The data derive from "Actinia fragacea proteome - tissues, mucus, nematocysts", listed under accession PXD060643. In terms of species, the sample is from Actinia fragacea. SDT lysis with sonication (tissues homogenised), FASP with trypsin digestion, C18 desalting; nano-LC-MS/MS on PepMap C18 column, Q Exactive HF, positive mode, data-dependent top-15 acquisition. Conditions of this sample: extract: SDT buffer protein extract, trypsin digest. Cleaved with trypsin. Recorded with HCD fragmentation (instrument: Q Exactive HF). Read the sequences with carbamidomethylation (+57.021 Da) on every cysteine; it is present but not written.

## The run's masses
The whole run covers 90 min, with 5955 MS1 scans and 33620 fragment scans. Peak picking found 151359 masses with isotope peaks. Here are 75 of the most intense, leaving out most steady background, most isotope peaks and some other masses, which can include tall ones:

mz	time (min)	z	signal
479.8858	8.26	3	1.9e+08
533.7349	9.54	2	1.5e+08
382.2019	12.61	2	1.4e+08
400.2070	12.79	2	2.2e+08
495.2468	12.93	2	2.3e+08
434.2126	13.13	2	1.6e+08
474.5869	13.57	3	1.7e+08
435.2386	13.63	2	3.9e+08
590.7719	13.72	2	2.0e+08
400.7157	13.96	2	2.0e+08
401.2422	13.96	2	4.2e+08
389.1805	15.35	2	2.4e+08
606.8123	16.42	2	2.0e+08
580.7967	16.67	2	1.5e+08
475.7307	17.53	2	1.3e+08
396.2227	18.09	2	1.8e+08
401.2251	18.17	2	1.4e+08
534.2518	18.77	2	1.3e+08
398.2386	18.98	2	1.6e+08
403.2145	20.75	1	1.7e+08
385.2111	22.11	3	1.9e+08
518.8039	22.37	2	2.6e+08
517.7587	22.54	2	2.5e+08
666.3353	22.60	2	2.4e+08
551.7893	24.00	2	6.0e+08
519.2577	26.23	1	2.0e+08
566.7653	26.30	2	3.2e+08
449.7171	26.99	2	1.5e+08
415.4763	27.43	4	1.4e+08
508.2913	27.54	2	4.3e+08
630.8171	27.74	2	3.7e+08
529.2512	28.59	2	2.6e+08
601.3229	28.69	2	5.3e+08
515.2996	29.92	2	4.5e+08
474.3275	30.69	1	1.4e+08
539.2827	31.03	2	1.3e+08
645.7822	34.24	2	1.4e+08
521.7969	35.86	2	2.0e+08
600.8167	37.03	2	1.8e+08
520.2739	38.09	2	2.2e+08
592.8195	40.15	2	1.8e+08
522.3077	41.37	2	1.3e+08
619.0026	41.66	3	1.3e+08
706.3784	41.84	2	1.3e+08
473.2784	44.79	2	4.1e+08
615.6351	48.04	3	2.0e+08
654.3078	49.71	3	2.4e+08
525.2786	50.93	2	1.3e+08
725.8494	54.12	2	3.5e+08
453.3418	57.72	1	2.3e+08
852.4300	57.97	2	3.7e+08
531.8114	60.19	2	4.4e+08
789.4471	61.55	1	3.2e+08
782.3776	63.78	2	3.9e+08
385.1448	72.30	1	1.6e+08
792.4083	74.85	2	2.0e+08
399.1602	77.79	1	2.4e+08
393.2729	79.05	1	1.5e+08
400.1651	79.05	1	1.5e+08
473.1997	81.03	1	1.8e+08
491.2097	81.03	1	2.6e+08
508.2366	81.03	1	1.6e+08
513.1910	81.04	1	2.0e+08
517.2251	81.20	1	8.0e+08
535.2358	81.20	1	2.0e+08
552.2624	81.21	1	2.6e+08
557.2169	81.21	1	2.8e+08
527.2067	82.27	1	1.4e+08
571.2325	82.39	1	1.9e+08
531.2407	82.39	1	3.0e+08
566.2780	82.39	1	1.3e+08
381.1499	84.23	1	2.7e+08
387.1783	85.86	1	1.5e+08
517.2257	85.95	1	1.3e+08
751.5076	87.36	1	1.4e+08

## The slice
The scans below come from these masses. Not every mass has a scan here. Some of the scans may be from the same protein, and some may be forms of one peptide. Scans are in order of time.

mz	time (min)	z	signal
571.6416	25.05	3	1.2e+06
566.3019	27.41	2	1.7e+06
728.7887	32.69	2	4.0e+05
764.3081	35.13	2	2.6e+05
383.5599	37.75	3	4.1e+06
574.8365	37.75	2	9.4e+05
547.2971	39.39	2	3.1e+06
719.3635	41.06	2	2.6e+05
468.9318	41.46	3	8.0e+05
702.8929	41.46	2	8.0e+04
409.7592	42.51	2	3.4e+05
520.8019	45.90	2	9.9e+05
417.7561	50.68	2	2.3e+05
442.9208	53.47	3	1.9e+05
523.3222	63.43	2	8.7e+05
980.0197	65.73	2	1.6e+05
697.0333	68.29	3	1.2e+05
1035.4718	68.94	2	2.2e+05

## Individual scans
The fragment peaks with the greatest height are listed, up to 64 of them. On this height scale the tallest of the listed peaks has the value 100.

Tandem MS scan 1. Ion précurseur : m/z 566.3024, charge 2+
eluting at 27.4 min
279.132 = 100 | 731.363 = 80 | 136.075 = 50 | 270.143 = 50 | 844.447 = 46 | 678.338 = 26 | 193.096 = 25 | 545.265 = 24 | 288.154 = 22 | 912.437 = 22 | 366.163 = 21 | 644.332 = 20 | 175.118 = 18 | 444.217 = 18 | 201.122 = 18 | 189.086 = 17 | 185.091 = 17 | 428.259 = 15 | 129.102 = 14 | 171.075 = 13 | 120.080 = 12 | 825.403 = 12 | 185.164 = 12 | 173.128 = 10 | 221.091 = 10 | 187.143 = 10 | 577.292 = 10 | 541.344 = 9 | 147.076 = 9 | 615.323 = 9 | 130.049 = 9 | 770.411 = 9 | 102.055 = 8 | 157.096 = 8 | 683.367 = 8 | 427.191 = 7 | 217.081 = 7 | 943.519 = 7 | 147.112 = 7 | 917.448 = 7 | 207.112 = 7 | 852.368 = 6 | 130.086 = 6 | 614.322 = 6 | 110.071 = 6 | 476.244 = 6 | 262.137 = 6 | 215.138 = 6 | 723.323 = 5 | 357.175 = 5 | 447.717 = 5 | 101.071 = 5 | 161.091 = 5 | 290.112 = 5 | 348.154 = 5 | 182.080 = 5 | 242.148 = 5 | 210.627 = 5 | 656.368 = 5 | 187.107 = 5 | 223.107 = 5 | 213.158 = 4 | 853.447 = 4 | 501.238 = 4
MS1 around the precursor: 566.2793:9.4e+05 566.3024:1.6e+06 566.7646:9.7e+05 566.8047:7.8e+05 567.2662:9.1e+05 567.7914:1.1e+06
Potential peptides:
* STVISVTPGDR (99%)
Protein: Uncharacterized protein LOC116290248 (LOC116290248, A0A6P8HKI2, Actinia tenebrosa)
Annotation: 161.09 (a2), 171.08 (b2-H2O), 175.12 (y1), 189.09 (b2), 270.14 (b3-H2O), 288.15 (b3), 427.19 (y4-NH3), 444.22 (y4), 545.27 (y5), 644.33 (y6), 731.36 (y7), 844.45 (y8), 943.52 (y9)

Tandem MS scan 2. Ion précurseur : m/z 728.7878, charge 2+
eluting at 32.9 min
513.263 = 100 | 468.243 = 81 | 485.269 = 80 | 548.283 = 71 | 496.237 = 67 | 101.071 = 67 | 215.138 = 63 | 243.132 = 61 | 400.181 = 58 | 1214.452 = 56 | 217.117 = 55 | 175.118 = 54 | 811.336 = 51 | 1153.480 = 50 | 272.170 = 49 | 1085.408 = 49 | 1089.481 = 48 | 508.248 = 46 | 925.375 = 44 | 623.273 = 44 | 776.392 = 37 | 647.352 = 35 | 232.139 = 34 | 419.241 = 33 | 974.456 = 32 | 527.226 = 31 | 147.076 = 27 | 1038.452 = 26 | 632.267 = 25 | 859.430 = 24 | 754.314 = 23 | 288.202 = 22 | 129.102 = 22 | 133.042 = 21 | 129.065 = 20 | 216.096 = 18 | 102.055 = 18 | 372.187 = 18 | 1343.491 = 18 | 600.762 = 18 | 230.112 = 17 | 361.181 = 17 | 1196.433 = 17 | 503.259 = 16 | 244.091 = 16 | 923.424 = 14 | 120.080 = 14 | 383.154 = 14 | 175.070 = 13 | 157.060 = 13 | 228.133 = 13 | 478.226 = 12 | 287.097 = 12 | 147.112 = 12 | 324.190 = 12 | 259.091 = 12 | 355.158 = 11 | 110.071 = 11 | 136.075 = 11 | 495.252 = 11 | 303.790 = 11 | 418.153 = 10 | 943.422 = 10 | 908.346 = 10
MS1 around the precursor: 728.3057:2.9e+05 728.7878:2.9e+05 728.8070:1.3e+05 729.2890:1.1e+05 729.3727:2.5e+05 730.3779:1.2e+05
Potential peptides:
* IEECNGMDFEGR (90%)
Protein: Glycine-rich RNA-binding protein 10-like (LOC116299048, A0A6P8I6E6, Actinia tenebrosa)
Annotation: 102.06 (immonium E), 120.08 (immonium F), 133.04 (immonium C(cam)), 175.12 (y1), 215.14 (a2), 232.14 (y2), 243.13 (b2), 361.18 (y3), 508.25 (y4), 623.27 (y5), 754.31 (y6), 811.34 (y7), 908.35 (y8-NH3), 925.38 (y8), 1085.41 (y9), 1196.43 (y10-H2O), 1214.45 (y10), 1343.49 (y11)

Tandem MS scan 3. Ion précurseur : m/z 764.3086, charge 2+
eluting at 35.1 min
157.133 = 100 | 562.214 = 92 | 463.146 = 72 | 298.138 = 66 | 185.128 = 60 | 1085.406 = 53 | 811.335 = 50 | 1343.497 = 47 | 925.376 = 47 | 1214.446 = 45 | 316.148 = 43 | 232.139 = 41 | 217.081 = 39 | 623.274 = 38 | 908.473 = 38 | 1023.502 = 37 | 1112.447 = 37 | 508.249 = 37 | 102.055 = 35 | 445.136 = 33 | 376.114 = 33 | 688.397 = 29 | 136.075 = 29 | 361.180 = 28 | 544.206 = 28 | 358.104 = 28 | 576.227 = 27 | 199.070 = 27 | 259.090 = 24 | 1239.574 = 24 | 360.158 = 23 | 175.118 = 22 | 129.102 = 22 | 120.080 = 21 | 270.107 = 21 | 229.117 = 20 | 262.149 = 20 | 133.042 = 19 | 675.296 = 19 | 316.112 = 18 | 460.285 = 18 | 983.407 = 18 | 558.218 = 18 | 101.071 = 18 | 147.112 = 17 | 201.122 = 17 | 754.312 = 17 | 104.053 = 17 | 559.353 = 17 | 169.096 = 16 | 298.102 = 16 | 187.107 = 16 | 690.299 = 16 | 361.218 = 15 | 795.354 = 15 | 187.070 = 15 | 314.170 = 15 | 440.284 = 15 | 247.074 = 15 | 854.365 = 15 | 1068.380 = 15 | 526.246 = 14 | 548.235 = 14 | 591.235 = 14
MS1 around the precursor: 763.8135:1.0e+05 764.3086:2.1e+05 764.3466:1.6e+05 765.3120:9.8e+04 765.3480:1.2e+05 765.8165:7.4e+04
Relative to scan 2, the neutral mass is about 71.04 Da heavier. The peaks in common include scan 2's y4, y5, y6, y7, y8, y9, y10 and y11. Moved by the same mass: that scan's b2 to 314.17 (b3 here).
Potential peptides:
* AIEECNGMDFEGR (99%)
Protein: Glycine-rich RNA-binding protein 10-like (LOC116299048, A0A6P8I6E6, Actinia tenebrosa)
Annotation: 102.06 (immonium E), 104.05 (immonium M), 120.08 (immonium F), 133.04 (immonium C(cam)), 157.13 (a2), 175.12 (y1), 185.13 (b2), 232.14 (y2), 314.17 (b3), 361.18 (y3), 508.25 (y4), 623.27 (y5), 754.31 (y6), 811.34 (y7), 925.38 (y8), 1068.38 (y9-NH3), 1085.41 (y9), 1214.45 (y10), 1343.50 (y11)

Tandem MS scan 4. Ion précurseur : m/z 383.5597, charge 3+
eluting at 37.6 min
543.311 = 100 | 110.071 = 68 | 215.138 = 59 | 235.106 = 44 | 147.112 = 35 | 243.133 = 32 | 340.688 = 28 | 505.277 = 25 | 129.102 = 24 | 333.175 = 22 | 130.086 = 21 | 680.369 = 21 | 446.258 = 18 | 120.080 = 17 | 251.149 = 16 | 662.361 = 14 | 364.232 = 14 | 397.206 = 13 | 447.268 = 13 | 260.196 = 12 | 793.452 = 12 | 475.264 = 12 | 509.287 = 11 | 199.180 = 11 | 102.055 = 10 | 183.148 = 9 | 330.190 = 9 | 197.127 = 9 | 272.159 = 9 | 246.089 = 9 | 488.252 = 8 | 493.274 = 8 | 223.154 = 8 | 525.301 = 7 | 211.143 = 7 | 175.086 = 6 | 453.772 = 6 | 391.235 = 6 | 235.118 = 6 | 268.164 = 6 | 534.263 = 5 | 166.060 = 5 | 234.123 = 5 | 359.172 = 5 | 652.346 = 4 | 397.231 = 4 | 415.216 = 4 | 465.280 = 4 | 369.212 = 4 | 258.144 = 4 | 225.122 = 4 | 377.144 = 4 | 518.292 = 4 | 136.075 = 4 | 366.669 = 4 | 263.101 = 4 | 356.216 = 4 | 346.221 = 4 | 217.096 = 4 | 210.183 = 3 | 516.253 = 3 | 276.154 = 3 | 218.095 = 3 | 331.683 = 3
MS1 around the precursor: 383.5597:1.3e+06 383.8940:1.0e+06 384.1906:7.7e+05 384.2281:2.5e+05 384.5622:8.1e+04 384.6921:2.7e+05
Potential peptides:
* IELLHPLGEK (99%)
Protein: Methylmalonyl-CoA epimerase, mitochondrial (LOC116306131, A0A6P8J344, Actinia tenebrosa)
Annotation: 102.06 (immonium E), 110.07 (immonium H), 129.10 (y1-H2O), 130.09 (y1-NH3), 147.11 (y1), 183.15 (internal PL-CO), 211.14 (internal PL), 215.14 (a2), 223.15 (internal LH-CO), 225.12 (b2-H2O), 235.12 (internal HP), 243.13 (b2), 251.15 (internal LH), 258.14 (y2-H2O), 268.16 (internal PLG), 272.16 (y5++), 276.15 (y2), 331.68 (y6-H2O++), 333.18 (y3), 340.69 (y6++), 356.22 (b3), 364.23 (internal LLH), 397.21 (internal PLGE), 397.23 (y7++), 446.26 (y4), 453.77 (y8++), 493.27 (internal ELLH), 509.29 (y9-H2O++), 518.29 (y9++), 525.30 (y5-H2O), 543.31 (y5), 662.36 (y6-H2O), 680.37 (y6), 793.45 (y7)

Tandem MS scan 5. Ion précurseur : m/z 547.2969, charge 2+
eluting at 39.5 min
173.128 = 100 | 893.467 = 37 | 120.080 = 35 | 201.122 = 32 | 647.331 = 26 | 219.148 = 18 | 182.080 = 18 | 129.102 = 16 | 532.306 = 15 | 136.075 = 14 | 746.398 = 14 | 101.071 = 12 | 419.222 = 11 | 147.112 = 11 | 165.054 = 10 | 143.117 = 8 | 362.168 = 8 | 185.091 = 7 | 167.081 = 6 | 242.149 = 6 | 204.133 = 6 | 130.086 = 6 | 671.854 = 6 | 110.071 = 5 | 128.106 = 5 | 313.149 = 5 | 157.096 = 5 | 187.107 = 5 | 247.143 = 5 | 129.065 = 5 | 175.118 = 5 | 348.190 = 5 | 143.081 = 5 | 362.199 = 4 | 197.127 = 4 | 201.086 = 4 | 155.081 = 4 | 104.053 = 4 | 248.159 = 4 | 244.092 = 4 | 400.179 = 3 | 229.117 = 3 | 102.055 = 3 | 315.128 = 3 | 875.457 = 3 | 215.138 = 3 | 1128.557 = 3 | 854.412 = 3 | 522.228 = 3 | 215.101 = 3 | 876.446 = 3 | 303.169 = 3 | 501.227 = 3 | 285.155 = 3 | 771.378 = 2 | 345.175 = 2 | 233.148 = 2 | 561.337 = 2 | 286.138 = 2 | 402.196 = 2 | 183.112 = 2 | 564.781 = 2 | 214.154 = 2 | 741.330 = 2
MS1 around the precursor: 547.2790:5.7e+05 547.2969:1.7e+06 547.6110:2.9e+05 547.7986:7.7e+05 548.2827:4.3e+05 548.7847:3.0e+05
Potential peptides:
* TVFVDLGNTK (99%)
Protein: Methylmalonyl-CoA epimerase, mitochondrial (LOC116306131, A0A6P8J344, Actinia tenebrosa)
Annotation: 120.08 (immonium F), 129.10 (y1-H2O), 130.09 (y1-NH3), 147.11 (y1), 173.13 (a2), 183.11 (b2-H2O), 187.11 (internal VD-CO), 201.12 (b2), 215.10 (internal VD), 219.15 (internal VF-CO), 229.12 (internal DL), 247.14 (internal VF), 248.16 (y2), 285.16 (internal LGN), 286.14 (internal DLG), 345.18 (y3-NH3), 348.19 (b3), 362.17 (internal FVD), 362.20 (y3), 400.18 (internal DLGN), 402.20 (y4-NH3), 419.22 (y4), 532.31 (y5), 647.33 (y6), 746.40 (y7), 875.46 (y8-H2O), 876.45 (y8-NH3), 893.47 (y8)

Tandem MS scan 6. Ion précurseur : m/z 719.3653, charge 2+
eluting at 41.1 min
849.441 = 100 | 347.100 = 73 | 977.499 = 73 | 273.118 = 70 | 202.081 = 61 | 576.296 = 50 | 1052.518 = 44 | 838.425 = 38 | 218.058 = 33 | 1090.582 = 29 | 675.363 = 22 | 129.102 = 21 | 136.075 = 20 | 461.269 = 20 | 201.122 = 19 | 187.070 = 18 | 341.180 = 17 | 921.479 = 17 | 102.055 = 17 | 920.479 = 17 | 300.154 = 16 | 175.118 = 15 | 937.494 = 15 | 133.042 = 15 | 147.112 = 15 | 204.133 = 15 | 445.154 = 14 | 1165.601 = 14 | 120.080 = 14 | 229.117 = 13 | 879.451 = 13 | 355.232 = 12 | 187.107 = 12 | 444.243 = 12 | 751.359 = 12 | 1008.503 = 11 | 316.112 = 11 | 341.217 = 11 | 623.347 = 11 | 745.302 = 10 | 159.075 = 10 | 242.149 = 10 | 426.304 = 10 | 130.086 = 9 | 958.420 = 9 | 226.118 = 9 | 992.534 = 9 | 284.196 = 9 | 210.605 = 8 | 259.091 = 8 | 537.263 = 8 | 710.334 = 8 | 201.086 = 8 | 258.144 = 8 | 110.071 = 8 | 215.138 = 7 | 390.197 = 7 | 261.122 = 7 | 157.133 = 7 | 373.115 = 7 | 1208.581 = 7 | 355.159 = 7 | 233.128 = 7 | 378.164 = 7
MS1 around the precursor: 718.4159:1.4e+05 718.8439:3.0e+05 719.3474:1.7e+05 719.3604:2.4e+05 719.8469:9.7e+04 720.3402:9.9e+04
Potential peptides:
* SNAIDVYVN(deam)GTVGK (99%)
Protein: Bifunctional purine biosynthesis protein ATIC (LOC116304669, A0A6P8ITK9, Actinia tenebrosa)
Annotation: 129.10 (y1-H2O), 130.09 (y1-NH3), 136.08 (immonium Y), 147.11 (y1), 187.11 (y2-NH3), 202.08 (b2), 204.13 (y2), 258.14 (internal GTV), 273.12 (b3), 300.15 (internal AID), 378.16 (internal DVY), 444.24 (y5-NH3), 461.27 (y5), 576.30 (y6), 675.36 (y7), 838.43 (y8), 937.49 (y9), 1052.52 (y10), 1165.60 (y11)

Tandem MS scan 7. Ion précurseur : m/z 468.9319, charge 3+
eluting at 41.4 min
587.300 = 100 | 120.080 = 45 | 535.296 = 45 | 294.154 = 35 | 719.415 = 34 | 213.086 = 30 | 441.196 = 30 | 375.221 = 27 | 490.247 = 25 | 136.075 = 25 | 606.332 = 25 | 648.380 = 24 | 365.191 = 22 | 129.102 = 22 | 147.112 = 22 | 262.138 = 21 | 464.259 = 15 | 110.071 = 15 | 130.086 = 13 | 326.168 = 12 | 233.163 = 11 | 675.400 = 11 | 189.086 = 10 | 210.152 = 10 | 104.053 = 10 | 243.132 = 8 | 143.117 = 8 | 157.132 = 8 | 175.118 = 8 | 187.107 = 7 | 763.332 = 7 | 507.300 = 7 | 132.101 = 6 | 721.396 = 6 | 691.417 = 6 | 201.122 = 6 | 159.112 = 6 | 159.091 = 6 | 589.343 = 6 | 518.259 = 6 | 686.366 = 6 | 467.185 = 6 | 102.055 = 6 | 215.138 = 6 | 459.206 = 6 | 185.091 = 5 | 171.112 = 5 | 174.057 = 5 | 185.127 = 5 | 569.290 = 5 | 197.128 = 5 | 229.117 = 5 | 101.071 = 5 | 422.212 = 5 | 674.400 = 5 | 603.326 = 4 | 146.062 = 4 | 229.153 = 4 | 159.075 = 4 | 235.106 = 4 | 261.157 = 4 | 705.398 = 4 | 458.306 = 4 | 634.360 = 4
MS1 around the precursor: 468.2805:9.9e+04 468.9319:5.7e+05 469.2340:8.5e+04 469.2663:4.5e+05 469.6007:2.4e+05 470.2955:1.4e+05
Potential peptides:
* LNHVAIAVPDLDK (99%)
Protein: Methylmalonyl-CoA epimerase, mitochondrial (LOC116306131, A0A6P8J344, Actinia tenebrosa)
Annotation: 110.07 (immonium H), 129.10 (y1-H2O), 130.09 (y1-NH3), 143.12 (internal VA-CO), 147.11 (y1), 157.13 (internal AI-CO), 171.11 (internal VA), 185.09 (internal PD-CO), 185.13 (internal AI), 197.13 (internal VP), 201.12 (internal DL-CO), 213.09 (internal PD), 229.12 (internal DL), 262.14 (y2), 294.15 (y5++), 326.17 (internal PDL), 365.19 (b3), 375.22 (y3), 422.21 (internal NHVA), 441.20 (internal PDLD), 464.26 (b4), 490.25 (y4), 507.30 (a5), 535.30 (b5), 569.29 (y5-H2O), 587.30 (y5), 648.38 (b6), 686.37 (y6), 691.42 (a7), 719.42 (b7)

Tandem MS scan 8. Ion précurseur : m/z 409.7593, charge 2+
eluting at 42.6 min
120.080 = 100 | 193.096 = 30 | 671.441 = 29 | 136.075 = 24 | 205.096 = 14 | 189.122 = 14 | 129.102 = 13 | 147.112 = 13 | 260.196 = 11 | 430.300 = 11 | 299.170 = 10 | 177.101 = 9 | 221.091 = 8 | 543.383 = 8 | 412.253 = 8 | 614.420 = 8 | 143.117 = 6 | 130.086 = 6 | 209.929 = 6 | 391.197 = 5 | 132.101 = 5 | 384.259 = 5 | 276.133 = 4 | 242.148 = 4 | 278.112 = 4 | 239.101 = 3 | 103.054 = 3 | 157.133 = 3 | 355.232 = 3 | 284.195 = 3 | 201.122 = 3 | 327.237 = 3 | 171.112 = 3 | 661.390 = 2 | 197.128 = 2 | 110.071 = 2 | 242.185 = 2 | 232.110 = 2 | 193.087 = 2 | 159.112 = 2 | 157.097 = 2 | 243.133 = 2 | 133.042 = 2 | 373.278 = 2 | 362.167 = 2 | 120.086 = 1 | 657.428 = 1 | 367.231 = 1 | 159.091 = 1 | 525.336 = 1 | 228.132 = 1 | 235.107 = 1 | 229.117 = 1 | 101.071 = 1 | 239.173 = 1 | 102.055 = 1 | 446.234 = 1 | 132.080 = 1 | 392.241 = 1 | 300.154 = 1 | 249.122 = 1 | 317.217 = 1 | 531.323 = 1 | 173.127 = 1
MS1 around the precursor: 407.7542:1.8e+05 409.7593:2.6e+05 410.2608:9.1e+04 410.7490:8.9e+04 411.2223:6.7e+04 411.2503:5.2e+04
Potential peptides:
* FGAIGIIK (98%)
Protein: RNA-binding protein FUS-like isoform X1 (LOC116288841, A0A6P8H599, Actinia tenebrosa)
Annotation: 120.08 (immonium F), 129.10 (y1-H2O), 130.09 (y1-NH3), 143.12 (internal IG-CO), 147.11 (y1), 171.11 (internal IG), 177.10 (a2), 205.10 (b2), 242.15 (internal GAI), 242.19 (y2-H2O), 260.20 (y2), 276.13 (b3), 284.20 (internal IGI), 299.17 (internal GAIG), 355.23 (internal AIGI), 373.28 (y3), 430.30 (y4), 446.23 (b5), 543.38 (y5), 614.42 (y6), 671.44 (y7)

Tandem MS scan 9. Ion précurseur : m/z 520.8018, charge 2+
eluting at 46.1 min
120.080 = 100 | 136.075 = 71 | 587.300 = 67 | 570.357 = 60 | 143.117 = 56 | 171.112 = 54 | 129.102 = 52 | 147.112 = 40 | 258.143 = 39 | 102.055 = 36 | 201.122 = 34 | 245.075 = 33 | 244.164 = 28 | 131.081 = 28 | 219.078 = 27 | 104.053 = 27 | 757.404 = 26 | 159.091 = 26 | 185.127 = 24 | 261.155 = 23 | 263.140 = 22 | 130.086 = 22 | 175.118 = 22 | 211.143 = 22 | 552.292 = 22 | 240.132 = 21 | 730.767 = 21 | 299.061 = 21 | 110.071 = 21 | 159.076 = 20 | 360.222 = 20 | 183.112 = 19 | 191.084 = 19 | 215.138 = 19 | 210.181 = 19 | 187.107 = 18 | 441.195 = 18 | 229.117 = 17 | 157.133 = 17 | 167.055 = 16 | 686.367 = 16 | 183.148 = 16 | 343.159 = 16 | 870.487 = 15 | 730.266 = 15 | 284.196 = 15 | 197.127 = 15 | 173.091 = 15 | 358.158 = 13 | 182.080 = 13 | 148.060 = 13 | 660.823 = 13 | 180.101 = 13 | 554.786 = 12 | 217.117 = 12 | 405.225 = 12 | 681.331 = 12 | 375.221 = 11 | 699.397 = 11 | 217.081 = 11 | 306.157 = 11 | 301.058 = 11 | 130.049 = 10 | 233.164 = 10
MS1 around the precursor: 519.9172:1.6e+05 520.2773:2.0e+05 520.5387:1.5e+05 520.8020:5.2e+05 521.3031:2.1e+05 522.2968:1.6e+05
Against scan 7, the neutral mass is about 364.18 Da lighter. The peaks in common include that scan's y1, y3, y5 and y6. Moved by the same mass: that scan's b5 to 171.11 (b2 here), b6 to 284.20 (b3 here).
Potential peptides:
* VAIAVPDLDK (99%)
Protein: Methylmalonyl-CoA epimerase, mitochondrial (LOC116306131, A0A6P8J344, Actinia tenebrosa)
Annotation: 129.10 (y1-H2O), 130.09 (y1-NH3), 143.12 (a2), 147.11 (y1), 171.11 (b2), 284.20 (b3), 375.22 (y3), 441.20 (internal PDLD), 587.30 (y5), 686.37 (y6), 757.40 (y7), 870.49 (y8)

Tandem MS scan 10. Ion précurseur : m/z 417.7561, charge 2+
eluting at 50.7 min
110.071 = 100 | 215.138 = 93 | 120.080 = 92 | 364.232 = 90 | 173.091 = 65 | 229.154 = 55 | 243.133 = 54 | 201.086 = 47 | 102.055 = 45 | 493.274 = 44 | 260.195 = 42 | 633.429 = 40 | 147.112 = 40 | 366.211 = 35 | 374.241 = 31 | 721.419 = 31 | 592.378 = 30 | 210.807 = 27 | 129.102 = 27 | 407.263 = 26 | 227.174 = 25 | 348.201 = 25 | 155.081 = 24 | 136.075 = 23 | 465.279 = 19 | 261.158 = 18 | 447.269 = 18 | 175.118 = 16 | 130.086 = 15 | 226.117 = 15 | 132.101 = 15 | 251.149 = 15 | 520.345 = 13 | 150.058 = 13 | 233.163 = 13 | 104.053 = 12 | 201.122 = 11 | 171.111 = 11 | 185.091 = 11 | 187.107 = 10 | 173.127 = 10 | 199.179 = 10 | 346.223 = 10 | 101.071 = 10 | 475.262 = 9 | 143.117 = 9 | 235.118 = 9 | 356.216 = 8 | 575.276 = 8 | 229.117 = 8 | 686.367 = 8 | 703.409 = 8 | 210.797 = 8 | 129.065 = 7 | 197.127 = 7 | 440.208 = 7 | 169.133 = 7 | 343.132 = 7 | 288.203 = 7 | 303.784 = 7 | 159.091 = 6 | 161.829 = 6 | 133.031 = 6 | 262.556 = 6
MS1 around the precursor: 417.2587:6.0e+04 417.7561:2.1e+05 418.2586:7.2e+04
Compared with scan 4, this peptide measures about 314.16 Da lighter. The peaks in common include that scan's b2 and b3. Shifted by that mass: scan 4's y4 to 132.10 (y1 here), y5 to 229.15 (y2 here), y6 to 366.21 (y3 here).
Potential peptides:
* IELLHPL (98%)
Protein: Methylmalonyl-CoA epimerase, mitochondrial (LOC116306131, A0A6P8J344, Actinia tenebrosa)
Annotation: 102.06 (immonium E), 110.07 (immonium H), 132.10 (y1), 215.14 (a2), 229.15 (y2), 243.13 (b2), 348.20 (y3-H2O), 356.22 (b3), 364.23 (internal LLH), 366.21 (y3), 493.27 (internal ELLH), 592.38 (y5), 703.41 (b6), 721.42 (y6)

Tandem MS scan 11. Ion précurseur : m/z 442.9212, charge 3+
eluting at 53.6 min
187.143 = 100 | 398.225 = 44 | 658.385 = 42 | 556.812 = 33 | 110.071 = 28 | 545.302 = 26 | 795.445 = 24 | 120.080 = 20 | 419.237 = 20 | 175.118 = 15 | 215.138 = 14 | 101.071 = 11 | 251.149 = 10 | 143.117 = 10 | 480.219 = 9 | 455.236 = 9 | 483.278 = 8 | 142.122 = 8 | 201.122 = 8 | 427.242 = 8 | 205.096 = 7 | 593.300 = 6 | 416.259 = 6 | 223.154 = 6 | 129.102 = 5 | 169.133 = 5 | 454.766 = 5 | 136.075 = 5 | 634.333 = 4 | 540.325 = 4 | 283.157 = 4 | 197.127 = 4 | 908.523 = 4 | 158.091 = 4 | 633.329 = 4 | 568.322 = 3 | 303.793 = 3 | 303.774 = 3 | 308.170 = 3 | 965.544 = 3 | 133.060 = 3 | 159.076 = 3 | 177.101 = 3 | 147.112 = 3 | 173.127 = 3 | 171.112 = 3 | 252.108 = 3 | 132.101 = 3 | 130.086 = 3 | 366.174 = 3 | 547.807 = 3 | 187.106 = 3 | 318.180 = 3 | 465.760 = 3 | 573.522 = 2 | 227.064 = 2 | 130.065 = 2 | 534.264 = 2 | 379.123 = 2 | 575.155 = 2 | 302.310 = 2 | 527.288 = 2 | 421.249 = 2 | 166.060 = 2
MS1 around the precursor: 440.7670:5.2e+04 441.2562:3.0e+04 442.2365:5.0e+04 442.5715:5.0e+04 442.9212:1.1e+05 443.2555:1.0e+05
Potential peptides:
* TIFGLHLEQLR (99%)
Protein: Bifunctional purine biosynthesis protein ATIC (LOC116304669, A0A6P8ITK9, Actinia tenebrosa)
Annotation: 101.07 (immonium Q), 110.07 (immonium H), 120.08 (immonium F), 143.12 (internal GL-CO), 158.09 (y1-NH3), 171.11 (internal GL), 175.12 (y1), 177.10 (internal FG-CO), 187.14 (a2), 197.13 (b2-H2O), 205.10 (internal FG), 215.14 (b2), 223.15 (internal LH-CO), 251.15 (internal LH), 308.17 (internal GLH), 318.18 (internal IFG), 398.23 (y6++), 416.26 (y3), 454.77 (y7++), 455.24 (internal FGLH), 483.28 (y8++), 527.29 (y4-H2O), 545.30 (y4), 547.81 (y9-H2O++), 556.81 (y9++), 658.39 (y5), 795.45 (y6), 908.52 (y7), 965.54 (y8)

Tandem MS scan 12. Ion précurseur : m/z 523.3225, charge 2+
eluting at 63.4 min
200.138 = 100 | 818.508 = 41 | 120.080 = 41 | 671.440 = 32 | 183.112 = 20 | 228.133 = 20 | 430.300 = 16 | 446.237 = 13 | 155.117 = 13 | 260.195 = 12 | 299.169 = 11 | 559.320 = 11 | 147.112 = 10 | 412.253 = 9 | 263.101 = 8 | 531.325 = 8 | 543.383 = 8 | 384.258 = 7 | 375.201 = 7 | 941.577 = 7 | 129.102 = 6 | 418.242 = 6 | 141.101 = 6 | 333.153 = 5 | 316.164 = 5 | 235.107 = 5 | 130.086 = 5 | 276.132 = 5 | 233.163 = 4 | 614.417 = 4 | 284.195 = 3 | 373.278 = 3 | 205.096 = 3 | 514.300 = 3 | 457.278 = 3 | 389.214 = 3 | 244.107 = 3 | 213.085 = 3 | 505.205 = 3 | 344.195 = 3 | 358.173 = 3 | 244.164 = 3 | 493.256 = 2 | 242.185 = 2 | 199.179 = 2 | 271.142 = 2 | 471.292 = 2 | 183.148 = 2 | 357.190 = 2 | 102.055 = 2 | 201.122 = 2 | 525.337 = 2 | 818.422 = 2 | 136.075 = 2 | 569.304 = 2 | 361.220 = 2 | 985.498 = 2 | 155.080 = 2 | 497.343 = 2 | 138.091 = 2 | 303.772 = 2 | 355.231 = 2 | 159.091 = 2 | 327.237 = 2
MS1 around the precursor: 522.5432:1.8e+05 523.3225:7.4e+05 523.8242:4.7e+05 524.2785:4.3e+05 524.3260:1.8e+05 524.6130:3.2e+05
Against scan 8, the neutral mass is about 227.13 Da heavier. Shared peaks include that scan's y1, y2, y3, y4, y5, y6 and y7.
Potential peptides:
* NLFGAIGIIK (99%)
Protein: RNA-binding protein FUS-like isoform X1 (LOC116288841, A0A6P8H599, Actinia tenebrosa)
Annotation: 120.08 (immonium F), 129.10 (y1-H2O), 130.09 (y1-NH3), 147.11 (y1), 200.14 (a2), 205.10 (internal FG), 228.13 (b2), 242.19 (y2-H2O), 260.20 (y2), 276.13 (internal FGA), 284.20 (internal IGI), 299.17 (internal GAIG), 355.23 (internal AIGI), 357.19 (b3-H2O), 358.17 (b3-NH3), 373.28 (y3), 375.20 (b3), 389.21 (internal LFGA), 430.30 (y4), 543.38 (y5), 614.42 (y6), 671.44 (y7), 818.51 (y8)

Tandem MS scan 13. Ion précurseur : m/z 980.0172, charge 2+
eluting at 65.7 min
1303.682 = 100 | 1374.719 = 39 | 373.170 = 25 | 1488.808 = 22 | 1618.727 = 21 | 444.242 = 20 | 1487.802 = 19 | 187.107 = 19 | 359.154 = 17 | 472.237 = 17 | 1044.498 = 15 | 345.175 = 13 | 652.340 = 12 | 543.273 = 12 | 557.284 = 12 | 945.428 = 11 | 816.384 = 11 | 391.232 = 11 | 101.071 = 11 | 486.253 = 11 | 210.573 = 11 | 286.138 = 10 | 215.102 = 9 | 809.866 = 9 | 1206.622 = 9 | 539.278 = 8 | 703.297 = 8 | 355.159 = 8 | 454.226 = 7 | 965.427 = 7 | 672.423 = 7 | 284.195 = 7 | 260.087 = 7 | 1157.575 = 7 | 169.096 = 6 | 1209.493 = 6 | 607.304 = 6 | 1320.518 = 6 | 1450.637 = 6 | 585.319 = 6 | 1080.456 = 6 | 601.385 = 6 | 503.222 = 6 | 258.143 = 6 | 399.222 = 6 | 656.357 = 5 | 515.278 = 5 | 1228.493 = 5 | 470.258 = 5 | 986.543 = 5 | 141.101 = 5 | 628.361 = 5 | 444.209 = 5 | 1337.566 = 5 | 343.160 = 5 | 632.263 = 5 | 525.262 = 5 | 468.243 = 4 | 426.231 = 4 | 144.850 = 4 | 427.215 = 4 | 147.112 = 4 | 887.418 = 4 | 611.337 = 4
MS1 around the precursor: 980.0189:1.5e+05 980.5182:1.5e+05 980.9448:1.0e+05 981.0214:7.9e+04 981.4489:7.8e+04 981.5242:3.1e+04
Potential peptides:
* VSDGIIAPGYNAEALEVLK (99%)
Protein: Bifunctional purine biosynthesis protein ATIC (LOC116304669, A0A6P8ITK9, Actinia tenebrosa)
Annotation: 147.11 (y1), 169.10 (b2-H2O), 187.11 (b2), 260.09 (internal SDG), 284.20 (internal GII), 286.14 (internal DGI), 359.15 (b4), 373.17 (internal SDGI), 399.22 (internal DGII), 444.24 (a5), 454.23 (b5-H2O), 472.24 (b5), 503.22 (internal PGYNA), 585.32 (b6), 601.39 (y5), 628.36 (a7), 632.26 (internal PGYNAE), 652.34 (y12++), 656.36 (b7), 672.42 (y6), 986.54 (y9), 1206.62 (y11), 1303.68 (y12), 1374.72 (y13), 1487.80 (y14), 1488.81 (y14 M+1)

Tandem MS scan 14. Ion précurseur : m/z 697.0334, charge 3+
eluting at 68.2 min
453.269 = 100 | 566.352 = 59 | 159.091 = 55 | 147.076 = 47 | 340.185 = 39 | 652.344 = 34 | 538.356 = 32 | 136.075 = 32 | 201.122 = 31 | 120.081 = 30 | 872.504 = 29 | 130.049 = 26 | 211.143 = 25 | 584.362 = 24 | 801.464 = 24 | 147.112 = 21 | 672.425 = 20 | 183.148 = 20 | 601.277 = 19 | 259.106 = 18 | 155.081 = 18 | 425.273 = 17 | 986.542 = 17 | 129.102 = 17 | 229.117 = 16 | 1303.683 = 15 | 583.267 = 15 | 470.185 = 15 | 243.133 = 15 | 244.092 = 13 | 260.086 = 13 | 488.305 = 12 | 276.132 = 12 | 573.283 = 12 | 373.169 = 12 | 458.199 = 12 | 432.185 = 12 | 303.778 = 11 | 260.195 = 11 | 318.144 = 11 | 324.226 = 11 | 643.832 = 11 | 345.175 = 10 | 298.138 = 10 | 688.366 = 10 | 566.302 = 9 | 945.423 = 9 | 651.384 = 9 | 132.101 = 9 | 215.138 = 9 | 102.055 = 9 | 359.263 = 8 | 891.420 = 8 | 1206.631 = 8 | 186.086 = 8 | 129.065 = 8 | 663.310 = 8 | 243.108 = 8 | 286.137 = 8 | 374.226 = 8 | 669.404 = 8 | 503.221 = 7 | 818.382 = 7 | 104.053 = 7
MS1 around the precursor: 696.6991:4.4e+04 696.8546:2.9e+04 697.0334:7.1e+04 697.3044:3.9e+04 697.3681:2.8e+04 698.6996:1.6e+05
Potential peptides:
* EVSDGIIAPGYNAEALEVLK picked at isotope +1 (99%)
Protein: Bifunctional purine biosynthesis protein ATIC (LOC116304669, A0A6P8ITK9, Actinia tenebrosa)
Annotation: 102.06 (a1), 129.10 (y1-H2O), 136.08 (immonium Y), 147.11 (y1), 201.12 (a2), 229.12 (b2), 260.09 (internal SDG), 260.20 (y2), 286.14 (internal DGI), 298.14 (b3-H2O), 318.14 (internal PGY), 359.26 (y3), 373.17 (internal SDGI), 432.19 (internal PGYN), 470.19 (b5-H2O), 488.31 (y4), 503.22 (internal PGYNA), 566.30 (y10-H2O++), 573.28 (a6), 583.27 (b6-H2O), 584.36 (y5-NH3), 601.28 (b6), 643.83 (y12-NH3++), 652.34 (y12++), 672.43 (y6), 801.46 (y7), 872.50 (y8), 986.54 (y9), 1206.63 (y11), 1303.68 (y12)

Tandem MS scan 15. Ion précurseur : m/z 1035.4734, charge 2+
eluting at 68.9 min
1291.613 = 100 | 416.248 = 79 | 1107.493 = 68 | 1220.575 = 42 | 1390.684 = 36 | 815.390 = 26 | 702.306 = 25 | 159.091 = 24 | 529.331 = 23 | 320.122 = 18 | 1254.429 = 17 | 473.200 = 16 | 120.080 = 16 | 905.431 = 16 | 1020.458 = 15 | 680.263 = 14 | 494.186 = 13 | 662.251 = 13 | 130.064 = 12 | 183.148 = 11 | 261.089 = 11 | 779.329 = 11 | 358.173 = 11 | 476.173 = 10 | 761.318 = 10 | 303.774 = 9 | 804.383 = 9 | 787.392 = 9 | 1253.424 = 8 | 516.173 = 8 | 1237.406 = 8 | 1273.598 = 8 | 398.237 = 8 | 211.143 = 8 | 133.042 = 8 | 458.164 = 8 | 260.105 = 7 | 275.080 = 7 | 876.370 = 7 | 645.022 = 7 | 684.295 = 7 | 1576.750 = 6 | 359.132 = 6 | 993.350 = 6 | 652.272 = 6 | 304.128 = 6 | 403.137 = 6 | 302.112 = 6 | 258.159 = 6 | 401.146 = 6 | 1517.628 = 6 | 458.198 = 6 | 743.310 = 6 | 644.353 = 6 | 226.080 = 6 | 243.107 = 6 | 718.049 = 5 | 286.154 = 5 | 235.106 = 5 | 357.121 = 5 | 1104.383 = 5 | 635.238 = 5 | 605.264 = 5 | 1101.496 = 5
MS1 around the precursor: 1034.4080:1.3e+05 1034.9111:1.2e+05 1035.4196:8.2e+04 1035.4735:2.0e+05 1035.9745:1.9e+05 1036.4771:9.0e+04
Potential peptides:
* SSFGDWVALSDTCDLPTAK (99%)
Protein: Bifunctional purine biosynthesis protein ATIC (LOC116304669, A0A6P8ITK9, Actinia tenebrosa)
Annotation: 120.08 (immonium F), 133.04 (immonium C(cam)), 159.09 (immonium W), 183.15 (internal LP-CO), 211.14 (internal LP), 235.11 (internal SF), 258.16 (internal WV-CO), 286.15 (internal WV), 302.11 (internal DW), 304.13 (b3-H2O), 320.12 (internal FGD), 359.13 (internal GDW), 398.24 (y4-H2O), 416.25 (y4), 458.20 (internal GDWV), 476.17 (b5-H2O), 494.19 (b5), 529.33 (y5), 644.35 (y6), 652.27 (a6), 662.25 (b6-H2O), 680.26 (b6), 761.32 (b7-H2O), 779.33 (b7), 804.38 (y7), 905.43 (y8), 1020.46 (y9), 1107.49 (y10), 1220.58 (y11), 1273.60 (y12-H2O), 1291.61 (y12), 1390.68 (y13), 1576.75 (y14)

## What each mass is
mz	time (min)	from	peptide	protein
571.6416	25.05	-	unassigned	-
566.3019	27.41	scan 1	STVISVTPGDR	Uncharacterized protein LOC116290248 (A0A6P8HKI2)
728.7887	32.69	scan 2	IEECNGMDFEGR	Glycine-rich RNA-binding protein 10-like (A0A6P8I6E6)
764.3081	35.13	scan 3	AIEECNGMDFEGR	Glycine-rich RNA-binding protein 10-like (A0A6P8I6E6)
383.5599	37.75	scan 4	IELLHPLGEK	Methylmalonyl-CoA epimerase, mitochondrial (A0A6P8J344)
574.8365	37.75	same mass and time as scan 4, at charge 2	IELLHPLGEK	Methylmalonyl-CoA epimerase, mitochondrial (A0A6P8J344)
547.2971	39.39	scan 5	TVFVDLGNTK	Methylmalonyl-CoA epimerase, mitochondrial (A0A6P8J344)
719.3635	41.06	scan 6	SNAIDVYVN(deam)GTVGK	Bifunctional purine biosynthesis protein ATIC (A0A6P8ITK9)
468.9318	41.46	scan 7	LNHVAIAVPDLDK	Methylmalonyl-CoA epimerase, mitochondrial (A0A6P8J344)
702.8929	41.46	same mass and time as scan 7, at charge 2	LNHVAIAVPDLDK	Methylmalonyl-CoA epimerase, mitochondrial (A0A6P8J344)
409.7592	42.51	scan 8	FGAIGIIK	RNA-binding protein FUS-like isoform X1 (A0A6P8H599)
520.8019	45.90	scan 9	VAIAVPDLDK	Methylmalonyl-CoA epimerase, mitochondrial (A0A6P8J344)
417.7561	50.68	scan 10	IELLHPL	Methylmalonyl-CoA epimerase, mitochondrial (A0A6P8J344)
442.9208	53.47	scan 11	TIFGLHLEQLR	Bifunctional purine biosynthesis protein ATIC (A0A6P8ITK9)
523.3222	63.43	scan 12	NLFGAIGIIK	RNA-binding protein FUS-like isoform X1 (A0A6P8H599)
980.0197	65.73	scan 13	VSDGIIAPGYNAEALEVLK	Bifunctional purine biosynthesis protein ATIC (A0A6P8ITK9)
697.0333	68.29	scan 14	EVSDGIIAPGYNAEALEVLK picked at isotope +1	Bifunctional purine biosynthesis protein ATIC (A0A6P8ITK9)
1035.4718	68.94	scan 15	SSFGDWVALSDTCDLPTAK	Bifunctional purine biosynthesis protein ATIC (A0A6P8ITK9)

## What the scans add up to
- Scans 2 and 3: 2 peptides of Glycine-rich RNA-binding protein 10-like (LOC116299048, A0A6P8I6E6, Actinia tenebrosa). These scans cover residues 64-76 of its 224 residues.
- Scans 4, 5, 7, 9 and 10: 5 peptides of Methylmalonyl-CoA epimerase, mitochondrial (LOC116306131, A0A6P8J344, Actinia tenebrosa). These scans cover residues 57-69 and 95-114 of its 185 residues.
- Scans 6, 11, 13, 14 and 15: 5 peptides of Bifunctional purine biosynthesis protein ATIC (LOC116304669, A0A6P8ITK9, Actinia tenebrosa). These scans cover residues 317-335, 340-359, 384-394 and 493-506 of its 597 residues.
- Scans 8 and 12: 2 peptides of RNA-binding protein FUS-like isoform X1 (LOC116288841, A0A6P8H599, Actinia tenebrosa). These scans cover residues 222-231 of its 425 residues.